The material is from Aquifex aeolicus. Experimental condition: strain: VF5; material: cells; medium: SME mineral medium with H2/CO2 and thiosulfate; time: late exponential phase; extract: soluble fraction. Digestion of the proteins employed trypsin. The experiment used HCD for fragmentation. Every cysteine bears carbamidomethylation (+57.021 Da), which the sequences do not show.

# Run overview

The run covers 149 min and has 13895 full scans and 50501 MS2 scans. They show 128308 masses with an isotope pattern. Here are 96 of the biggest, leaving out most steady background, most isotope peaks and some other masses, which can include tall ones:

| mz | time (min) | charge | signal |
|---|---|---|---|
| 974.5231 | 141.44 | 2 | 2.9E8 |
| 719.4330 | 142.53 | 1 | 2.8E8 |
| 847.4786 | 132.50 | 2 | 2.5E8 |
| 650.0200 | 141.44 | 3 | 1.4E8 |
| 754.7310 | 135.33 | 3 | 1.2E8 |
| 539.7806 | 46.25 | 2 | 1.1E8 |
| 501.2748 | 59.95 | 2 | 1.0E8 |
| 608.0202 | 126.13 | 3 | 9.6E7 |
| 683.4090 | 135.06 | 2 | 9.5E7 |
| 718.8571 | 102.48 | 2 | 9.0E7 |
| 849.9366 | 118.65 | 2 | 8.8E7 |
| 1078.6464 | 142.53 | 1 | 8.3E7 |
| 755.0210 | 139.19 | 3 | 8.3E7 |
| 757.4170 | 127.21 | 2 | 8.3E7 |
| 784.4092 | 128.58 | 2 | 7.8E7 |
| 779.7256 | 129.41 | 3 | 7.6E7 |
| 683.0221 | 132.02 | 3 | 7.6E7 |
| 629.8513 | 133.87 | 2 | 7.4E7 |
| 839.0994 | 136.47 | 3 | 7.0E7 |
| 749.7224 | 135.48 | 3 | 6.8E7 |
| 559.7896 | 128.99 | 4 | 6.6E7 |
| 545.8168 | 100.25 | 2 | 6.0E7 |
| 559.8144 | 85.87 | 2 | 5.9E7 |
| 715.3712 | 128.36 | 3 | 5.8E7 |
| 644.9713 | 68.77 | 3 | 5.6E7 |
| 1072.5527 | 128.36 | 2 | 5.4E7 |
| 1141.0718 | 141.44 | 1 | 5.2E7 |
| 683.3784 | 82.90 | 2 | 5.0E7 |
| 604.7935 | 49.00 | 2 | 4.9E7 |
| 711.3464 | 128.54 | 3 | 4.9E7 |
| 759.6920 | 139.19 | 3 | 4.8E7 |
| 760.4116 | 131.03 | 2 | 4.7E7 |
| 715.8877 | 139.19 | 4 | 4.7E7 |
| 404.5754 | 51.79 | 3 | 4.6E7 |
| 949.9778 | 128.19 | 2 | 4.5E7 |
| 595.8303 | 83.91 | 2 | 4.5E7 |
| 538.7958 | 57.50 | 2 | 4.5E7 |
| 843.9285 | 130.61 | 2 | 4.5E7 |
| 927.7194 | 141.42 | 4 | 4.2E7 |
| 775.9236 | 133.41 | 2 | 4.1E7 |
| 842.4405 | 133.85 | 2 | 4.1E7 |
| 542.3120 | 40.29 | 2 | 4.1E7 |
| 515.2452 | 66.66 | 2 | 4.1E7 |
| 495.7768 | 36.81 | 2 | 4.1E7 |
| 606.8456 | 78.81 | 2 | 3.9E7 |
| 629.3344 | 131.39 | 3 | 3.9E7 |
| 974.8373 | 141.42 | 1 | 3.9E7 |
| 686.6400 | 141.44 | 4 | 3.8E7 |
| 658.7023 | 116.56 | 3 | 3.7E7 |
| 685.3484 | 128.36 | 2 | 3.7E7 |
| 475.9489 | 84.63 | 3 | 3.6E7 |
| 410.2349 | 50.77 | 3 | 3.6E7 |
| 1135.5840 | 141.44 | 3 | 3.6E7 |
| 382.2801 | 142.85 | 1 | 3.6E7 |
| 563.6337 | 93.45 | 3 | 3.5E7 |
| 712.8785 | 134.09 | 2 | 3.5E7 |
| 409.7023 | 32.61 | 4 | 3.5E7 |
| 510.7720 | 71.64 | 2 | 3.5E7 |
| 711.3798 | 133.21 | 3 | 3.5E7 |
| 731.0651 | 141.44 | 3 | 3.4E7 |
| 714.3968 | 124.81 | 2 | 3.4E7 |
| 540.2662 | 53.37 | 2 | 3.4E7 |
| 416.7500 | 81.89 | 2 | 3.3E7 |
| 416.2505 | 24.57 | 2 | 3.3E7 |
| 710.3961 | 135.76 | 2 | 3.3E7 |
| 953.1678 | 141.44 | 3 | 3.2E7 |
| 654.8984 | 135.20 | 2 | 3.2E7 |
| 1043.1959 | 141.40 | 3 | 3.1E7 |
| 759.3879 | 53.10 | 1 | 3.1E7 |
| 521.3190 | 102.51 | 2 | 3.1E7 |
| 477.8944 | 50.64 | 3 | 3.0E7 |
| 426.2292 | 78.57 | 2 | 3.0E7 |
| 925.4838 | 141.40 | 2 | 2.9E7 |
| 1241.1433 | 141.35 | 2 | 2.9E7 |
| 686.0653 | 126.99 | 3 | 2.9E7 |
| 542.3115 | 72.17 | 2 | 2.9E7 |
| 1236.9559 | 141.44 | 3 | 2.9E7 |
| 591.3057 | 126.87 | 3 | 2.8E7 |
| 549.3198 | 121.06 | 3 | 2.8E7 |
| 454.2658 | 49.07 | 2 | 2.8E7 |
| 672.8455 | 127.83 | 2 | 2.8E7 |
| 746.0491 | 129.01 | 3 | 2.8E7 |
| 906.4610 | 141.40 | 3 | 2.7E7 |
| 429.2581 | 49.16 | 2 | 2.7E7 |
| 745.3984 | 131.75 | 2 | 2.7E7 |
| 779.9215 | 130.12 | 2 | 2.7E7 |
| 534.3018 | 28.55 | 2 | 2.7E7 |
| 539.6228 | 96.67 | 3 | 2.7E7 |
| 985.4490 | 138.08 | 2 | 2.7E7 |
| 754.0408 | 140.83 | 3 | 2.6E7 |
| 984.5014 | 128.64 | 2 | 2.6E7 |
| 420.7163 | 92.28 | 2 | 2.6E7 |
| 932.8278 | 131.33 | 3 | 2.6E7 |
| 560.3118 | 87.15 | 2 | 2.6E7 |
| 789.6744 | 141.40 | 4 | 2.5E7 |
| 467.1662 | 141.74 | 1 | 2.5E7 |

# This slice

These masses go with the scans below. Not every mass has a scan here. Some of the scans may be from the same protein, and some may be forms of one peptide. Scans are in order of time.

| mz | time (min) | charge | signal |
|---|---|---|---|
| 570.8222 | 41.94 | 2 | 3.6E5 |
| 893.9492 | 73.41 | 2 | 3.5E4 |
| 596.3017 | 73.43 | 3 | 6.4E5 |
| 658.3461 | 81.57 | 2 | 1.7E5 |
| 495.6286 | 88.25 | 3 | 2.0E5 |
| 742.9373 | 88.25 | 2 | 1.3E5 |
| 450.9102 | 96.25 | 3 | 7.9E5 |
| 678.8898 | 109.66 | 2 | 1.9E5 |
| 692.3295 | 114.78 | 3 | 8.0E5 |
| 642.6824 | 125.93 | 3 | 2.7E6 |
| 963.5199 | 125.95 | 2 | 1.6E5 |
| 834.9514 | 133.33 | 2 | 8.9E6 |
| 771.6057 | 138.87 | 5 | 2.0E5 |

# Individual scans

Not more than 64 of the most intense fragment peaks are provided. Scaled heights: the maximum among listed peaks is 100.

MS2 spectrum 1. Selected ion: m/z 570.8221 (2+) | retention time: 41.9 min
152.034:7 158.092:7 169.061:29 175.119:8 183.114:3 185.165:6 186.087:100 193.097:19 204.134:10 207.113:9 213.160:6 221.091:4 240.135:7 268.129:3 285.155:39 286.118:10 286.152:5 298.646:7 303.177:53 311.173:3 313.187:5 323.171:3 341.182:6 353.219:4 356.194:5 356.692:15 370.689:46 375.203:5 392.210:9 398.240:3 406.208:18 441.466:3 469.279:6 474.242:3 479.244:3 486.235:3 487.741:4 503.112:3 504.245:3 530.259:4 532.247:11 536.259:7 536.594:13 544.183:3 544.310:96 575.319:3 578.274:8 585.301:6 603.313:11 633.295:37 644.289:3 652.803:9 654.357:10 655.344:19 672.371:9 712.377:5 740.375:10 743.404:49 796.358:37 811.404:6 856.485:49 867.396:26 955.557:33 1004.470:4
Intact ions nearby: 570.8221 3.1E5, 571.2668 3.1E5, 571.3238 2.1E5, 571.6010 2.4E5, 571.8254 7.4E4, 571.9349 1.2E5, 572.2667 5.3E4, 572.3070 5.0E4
Proposed peptides: not identified

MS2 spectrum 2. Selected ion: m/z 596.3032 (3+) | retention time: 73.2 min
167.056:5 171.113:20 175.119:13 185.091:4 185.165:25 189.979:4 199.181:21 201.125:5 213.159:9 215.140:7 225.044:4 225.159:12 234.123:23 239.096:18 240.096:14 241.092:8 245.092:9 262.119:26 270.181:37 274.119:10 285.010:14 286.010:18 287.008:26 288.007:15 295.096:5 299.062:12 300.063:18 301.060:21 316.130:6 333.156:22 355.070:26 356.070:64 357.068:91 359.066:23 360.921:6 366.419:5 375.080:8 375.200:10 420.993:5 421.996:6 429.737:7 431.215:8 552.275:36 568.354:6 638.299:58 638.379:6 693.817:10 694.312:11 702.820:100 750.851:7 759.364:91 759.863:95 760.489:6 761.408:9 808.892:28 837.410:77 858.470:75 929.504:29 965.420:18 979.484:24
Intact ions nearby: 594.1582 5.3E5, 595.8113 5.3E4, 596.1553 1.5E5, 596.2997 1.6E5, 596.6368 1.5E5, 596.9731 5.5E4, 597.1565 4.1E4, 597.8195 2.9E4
Proposed peptides: {"IGVIEGDLETNRDAER": 0.99}
Fragment ions: b2 = 171.113, y1 = 175.119, b3 = 270.181, y3 = 375.200, y7^2 = 431.215, y9^2 = 552.275, y11^2 = 638.299, y12-18^2 = 693.817, y12-17^2 = 694.312, y12^2 = 702.820, y13-17^2 = 750.851, y13^2 = 759.364, y13^2+i = 759.863, y14^2 = 808.892, y15^2 = 837.410

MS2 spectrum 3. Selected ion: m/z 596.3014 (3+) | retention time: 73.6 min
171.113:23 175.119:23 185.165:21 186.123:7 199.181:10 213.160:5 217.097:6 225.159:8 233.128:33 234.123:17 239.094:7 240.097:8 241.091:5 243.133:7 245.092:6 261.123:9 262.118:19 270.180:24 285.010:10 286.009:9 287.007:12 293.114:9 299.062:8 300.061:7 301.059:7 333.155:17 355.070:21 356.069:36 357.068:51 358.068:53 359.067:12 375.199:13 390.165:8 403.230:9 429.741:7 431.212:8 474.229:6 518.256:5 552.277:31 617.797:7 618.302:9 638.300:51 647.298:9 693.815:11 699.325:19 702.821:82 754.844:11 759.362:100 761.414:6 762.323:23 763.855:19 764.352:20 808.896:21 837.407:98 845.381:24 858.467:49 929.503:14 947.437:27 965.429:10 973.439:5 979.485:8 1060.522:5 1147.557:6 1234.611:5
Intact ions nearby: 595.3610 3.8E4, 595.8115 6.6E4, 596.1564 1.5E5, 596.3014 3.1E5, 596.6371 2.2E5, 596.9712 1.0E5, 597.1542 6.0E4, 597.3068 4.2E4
Same precursor as scan 2 and at about the same time. Shared peaks include scan 2's y3, y7^2, y9^2, y11^2, y12^2, y13^2, y14^2 and y15^2.
Proposed peptides: {"IGVIEGDLETNRDAER": 0.99}
Fragment ions: b2 = 171.113, y1 = 175.119, internal-VI-28 = 185.165, internal-VI = 213.160, internal-IE = 243.133, b3 = 270.180, y3 = 375.199, y7^2 = 431.212, y9^2 = 552.277, y11^2 = 638.300, y12-18^2 = 693.815, y12^2 = 702.821, y13^2 = 759.362, y14^2 = 808.896, y15^2 = 837.407, y8-17 = 973.439

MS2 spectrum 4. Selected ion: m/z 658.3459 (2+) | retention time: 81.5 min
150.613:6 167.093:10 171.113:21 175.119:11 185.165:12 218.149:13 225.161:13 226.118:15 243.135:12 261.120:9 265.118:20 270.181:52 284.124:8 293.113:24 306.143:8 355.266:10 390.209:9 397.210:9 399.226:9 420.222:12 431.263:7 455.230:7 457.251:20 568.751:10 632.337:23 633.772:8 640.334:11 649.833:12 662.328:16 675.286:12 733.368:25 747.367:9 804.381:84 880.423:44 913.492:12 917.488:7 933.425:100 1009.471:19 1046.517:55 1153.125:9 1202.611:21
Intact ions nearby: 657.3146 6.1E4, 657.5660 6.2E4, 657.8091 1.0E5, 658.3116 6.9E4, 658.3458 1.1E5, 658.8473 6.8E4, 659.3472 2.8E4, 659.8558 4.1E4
Compared with scan 3, this peptide measures about 471.21 Da lighter. The peaks in common include that scan's b2, b3 and y1.
Proposed peptides: {"IGVIEGDLETNR": 0.99}
Fragment ions: b2 = 171.113, y1 = 175.119, internal-IE = 243.135, b3 = 270.181, y3 = 390.209, internal-GVIE = 399.226, y5 = 632.337, precursor-17^2 = 649.833, y6 = 747.367, y7 = 804.381, y8 = 933.425, y9 = 1046.517, y11 = 1202.611

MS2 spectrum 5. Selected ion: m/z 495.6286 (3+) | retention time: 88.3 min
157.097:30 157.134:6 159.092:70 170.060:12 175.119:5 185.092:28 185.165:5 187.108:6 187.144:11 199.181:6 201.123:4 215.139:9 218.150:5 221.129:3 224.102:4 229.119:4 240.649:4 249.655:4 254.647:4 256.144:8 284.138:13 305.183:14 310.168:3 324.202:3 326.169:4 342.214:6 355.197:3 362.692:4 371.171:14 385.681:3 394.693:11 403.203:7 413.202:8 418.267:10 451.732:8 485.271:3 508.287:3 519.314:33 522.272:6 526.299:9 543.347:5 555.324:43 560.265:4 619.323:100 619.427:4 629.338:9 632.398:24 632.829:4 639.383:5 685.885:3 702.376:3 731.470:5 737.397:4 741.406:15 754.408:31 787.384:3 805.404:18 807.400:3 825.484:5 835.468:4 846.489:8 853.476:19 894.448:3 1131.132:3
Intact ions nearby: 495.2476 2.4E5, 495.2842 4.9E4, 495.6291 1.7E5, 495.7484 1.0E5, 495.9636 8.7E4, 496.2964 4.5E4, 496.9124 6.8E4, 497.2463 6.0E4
Proposed peptides: {"KVNPSLDVITLSAK": 0.99}
Fragment ions: y2-17 = 201.123, y2 = 218.150, b5-18^2 = 254.647, y3 = 305.183, b3-18 = 324.202, b3 = 342.214, internal-PSLD = 413.202, y4 = 418.267, b5-18 = 508.287, y5 = 519.314, b5 = 526.299, y6 = 632.398, b6 = 639.383, y7 = 731.470, b7 = 754.408, a8 = 825.484, b8-18 = 835.468, y8 = 846.489, b8 = 853.476

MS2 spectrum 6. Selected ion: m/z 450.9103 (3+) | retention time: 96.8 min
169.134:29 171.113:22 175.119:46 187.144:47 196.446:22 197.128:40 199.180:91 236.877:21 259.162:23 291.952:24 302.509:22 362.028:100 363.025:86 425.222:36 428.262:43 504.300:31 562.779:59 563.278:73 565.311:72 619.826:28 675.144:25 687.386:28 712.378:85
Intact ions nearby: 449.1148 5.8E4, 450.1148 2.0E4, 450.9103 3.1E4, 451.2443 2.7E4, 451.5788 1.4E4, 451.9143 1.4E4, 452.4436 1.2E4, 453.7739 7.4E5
Proposed peptides: no reliable match

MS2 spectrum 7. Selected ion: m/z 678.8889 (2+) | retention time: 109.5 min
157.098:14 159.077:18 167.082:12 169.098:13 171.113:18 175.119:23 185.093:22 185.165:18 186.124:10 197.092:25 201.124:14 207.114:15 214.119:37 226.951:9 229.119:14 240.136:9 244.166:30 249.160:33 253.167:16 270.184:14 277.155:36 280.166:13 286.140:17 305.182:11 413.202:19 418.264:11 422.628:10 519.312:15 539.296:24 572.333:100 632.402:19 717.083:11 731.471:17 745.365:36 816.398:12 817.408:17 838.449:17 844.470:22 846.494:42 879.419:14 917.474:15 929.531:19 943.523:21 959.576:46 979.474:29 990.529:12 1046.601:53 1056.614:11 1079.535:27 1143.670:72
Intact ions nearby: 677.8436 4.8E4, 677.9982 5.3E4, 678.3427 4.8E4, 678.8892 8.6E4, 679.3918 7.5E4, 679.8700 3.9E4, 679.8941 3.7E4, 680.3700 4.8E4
Relative to scan 5, this peptide measures about 128.10 Da lighter. Recurring here: scan 5's y3, y4, y5, y6, y7 and y8. Shifted by that mass: that scan's b3 to 214.119 (b2 here).
Proposed peptides: {"VNPSLDVITLSAK": 0.99}
Fragment ions: internal-PS-28 = 157.098, internal-SA = 159.077, internal-PS-18 = 167.082, internal-PS = 185.093, a2 = 186.124, b2-17 = 197.092, y2-17 = 201.124, b2 = 214.119, internal-LD = 229.119, y3 = 305.182, internal-PSLD = 413.202, y4 = 418.264, y5 = 519.312, y11^2 = 572.333, y6 = 632.402, y7 = 731.471, y8 = 846.494, y9 = 959.576, y10 = 1046.601, y11 = 1143.670

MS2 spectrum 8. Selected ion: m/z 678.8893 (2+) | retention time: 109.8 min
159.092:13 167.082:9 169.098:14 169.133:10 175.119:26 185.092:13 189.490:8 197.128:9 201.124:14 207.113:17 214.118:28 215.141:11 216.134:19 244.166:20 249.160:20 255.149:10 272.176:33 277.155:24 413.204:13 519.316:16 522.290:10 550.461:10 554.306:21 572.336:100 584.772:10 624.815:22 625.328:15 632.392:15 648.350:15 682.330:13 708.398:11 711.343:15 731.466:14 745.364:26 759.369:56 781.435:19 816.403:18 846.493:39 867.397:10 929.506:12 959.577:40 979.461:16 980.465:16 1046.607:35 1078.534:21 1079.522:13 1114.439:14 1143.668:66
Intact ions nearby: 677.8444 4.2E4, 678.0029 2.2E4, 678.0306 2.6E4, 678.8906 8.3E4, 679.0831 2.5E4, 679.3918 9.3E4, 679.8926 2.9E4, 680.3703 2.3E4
Same precursor as scan 7 and at about the same time. The peaks in common include scan 7's y5, y6, y7, y8, y9, y10, y11 and y11^2.
Proposed peptides: {"VNPSLDVITLSAK": 0.99}
Fragment ions: y2-17 = 201.124, b2 = 214.118, internal-PSLD = 413.204, y5 = 519.316, y11^2 = 572.336, y6 = 632.392, y7 = 731.466, y8 = 846.493, y9 = 959.577, y10 = 1046.607, y11 = 1143.668

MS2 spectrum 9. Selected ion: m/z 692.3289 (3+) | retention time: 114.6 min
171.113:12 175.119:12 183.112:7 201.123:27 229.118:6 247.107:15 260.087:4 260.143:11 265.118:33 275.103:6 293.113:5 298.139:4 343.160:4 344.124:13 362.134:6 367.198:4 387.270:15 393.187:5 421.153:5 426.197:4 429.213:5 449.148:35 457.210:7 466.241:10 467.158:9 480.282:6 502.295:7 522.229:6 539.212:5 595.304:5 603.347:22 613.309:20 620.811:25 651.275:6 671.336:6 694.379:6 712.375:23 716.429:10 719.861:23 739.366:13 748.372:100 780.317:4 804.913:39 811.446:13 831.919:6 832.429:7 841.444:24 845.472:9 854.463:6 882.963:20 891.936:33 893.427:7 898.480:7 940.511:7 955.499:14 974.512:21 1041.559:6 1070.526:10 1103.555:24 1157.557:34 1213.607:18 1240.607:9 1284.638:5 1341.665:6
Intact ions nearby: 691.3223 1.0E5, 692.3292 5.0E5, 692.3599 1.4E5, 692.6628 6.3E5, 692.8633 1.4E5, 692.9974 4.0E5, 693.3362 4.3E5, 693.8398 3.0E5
Proposed peptides: unknown
Part of the spectrum fits: VAGDTVFVDIGYK (2+), giving b2 = 171.113, b4 = 343.160, y3 = 367.198, y4 = 480.282, y6 = 694.379, y7 = 841.444, y8 = 940.511, y9 = 1041.559, y11 = 1213.607

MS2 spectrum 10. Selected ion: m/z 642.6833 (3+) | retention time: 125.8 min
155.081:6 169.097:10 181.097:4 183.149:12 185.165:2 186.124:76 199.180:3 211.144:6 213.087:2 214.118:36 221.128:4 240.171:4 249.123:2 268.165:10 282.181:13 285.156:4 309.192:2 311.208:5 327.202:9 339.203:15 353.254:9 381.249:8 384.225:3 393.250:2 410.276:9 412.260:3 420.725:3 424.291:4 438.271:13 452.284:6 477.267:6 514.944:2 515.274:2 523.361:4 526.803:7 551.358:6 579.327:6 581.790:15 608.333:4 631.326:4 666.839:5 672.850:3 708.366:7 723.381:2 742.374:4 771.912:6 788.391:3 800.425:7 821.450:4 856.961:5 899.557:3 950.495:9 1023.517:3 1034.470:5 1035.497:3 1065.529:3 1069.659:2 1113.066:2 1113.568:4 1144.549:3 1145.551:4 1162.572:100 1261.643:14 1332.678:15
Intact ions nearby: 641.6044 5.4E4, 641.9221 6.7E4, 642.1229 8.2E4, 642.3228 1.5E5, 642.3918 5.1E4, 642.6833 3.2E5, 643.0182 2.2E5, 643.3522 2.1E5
Proposed peptides: {"NVLGPIAVPDEIEFREK": 0.99}
Fragment ions: internal-GP = 155.081, internal-PI-28 = 183.149, a2 = 186.124, internal-PI = 211.144, internal-PD = 213.087, b2 = 214.118, internal-LGP = 268.165, internal-PIA = 282.181, b3-18 = 309.192, b3 = 327.202, internal-GPIA = 339.203, internal-LGPI = 381.249, b4 = 384.225, y4 = 579.327, y9^2 = 581.790, y10^2 = 631.326, y11^2 = 666.839, y5 = 708.366, y12^2 = 723.381, y13^2 = 771.912, y14^2 = 800.425, y6 = 821.450, y15^2 = 856.961, y7 = 950.495, y8 = 1065.529, y9-17 = 1145.551, y9 = 1162.572, y10 = 1261.643, y11 = 1332.678

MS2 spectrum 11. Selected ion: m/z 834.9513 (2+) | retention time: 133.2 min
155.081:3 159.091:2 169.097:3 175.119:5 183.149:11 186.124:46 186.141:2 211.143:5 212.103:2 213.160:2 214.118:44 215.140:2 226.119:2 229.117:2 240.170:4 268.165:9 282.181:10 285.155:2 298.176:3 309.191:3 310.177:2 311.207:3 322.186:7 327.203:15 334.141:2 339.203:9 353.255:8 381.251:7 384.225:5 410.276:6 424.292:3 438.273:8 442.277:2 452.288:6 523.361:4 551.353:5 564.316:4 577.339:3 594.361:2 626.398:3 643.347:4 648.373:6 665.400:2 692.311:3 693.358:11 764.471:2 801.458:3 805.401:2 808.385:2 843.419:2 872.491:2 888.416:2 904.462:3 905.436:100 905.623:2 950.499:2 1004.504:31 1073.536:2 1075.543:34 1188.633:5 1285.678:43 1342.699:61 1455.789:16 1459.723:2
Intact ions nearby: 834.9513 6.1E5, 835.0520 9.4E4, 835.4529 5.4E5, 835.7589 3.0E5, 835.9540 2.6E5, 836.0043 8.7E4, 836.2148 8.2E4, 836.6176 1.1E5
Against scan 10, the neutral mass is about 257.14 Da lighter. Shared peaks include scan 10's b2, b3 and b4. Shifted by that mass: scan 10's y4 to 322.186 (y2 here), y6 to 564.316 (y4 here), y7 to 693.358 (y5 here), y8 to 808.385 (y6 here), y9 to 905.436 (y7 here).
Proposed peptides: {"NVLGPIAVPDEIEFR": 0.99}
Fragment ions: internal-GP = 155.081, y1 = 175.119, internal-PI-28 = 183.149, a2 = 186.124, internal-PI = 211.143, internal-VL = 213.160, b2 = 214.118, internal-LGP = 268.165, internal-PIA = 282.181, b3-18 = 309.191, b3-17 = 310.177, y2 = 322.186, b3 = 327.203, internal-GPIA = 339.203, internal-LGPI = 381.251, b4 = 384.225, y4 = 564.316, b6-17 = 577.339, b6 = 594.361, y11^2 = 643.347, b7-17 = 648.373, b7 = 665.400, y5 = 693.358, b8 = 764.471, y6 = 808.385, y7-17 = 888.416, y7 = 905.436, y8 = 1004.504, y9 = 1075.543, y10 = 1188.633, y11 = 1285.678, y12 = 1342.699, y13 = 1455.789

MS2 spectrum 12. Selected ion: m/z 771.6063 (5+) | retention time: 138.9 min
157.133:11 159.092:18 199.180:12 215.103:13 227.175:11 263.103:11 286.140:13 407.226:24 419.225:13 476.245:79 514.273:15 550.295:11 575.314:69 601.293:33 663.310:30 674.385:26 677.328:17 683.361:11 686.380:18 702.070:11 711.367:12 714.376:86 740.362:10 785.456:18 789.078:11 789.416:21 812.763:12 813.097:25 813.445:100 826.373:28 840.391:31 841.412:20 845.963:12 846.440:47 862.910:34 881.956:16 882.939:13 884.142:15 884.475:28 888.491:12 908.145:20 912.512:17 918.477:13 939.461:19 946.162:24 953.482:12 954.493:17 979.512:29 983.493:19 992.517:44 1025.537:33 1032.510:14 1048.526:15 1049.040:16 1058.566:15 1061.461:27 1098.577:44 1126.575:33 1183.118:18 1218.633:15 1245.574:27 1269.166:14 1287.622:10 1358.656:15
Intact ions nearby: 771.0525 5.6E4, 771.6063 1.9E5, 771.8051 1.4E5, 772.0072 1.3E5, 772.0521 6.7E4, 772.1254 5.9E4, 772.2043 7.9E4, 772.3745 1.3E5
Proposed peptides: not identified

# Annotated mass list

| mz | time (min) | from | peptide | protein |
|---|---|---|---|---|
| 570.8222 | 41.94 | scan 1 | not assigned | - |
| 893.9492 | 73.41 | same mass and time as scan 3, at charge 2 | IGVIEGDLETNRDAER | hypB |
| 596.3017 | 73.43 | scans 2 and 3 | IGVIEGDLETNRDAER | hypB |
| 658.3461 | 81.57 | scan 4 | IGVIEGDLETNR | hypB |
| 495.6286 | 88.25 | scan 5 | KVNPSLDVITLSAK | hypB |
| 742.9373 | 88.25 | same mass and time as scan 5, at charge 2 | KVNPSLDVITLSAK | hypB |
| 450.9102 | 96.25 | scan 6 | not assigned | - |
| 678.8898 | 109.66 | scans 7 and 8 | VNPSLDVITLSAK | hypB |
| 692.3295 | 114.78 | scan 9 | not assigned | - |
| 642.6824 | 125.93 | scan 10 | NVLGPIAVPDEIEFREK | acs' |
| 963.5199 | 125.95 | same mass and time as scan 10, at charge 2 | NVLGPIAVPDEIEFREK | acs' |
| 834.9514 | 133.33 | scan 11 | NVLGPIAVPDEIEFR | acs' |
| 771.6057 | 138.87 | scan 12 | not assigned | - |

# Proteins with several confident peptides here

- Scans 2, 3, 4, 5, 7 and 8: 4 peptides of Hydrogenase expression/formation protein B (hypB, O66901). These scans cover residues 91-106 and 216-229 of its 259 residues.
- Scans 10 and 11: 2 peptides of Acetyl-coenzyme A synthetase c-terminal (acs', O67871). These scans cover residues 89-105 of its 136 residues.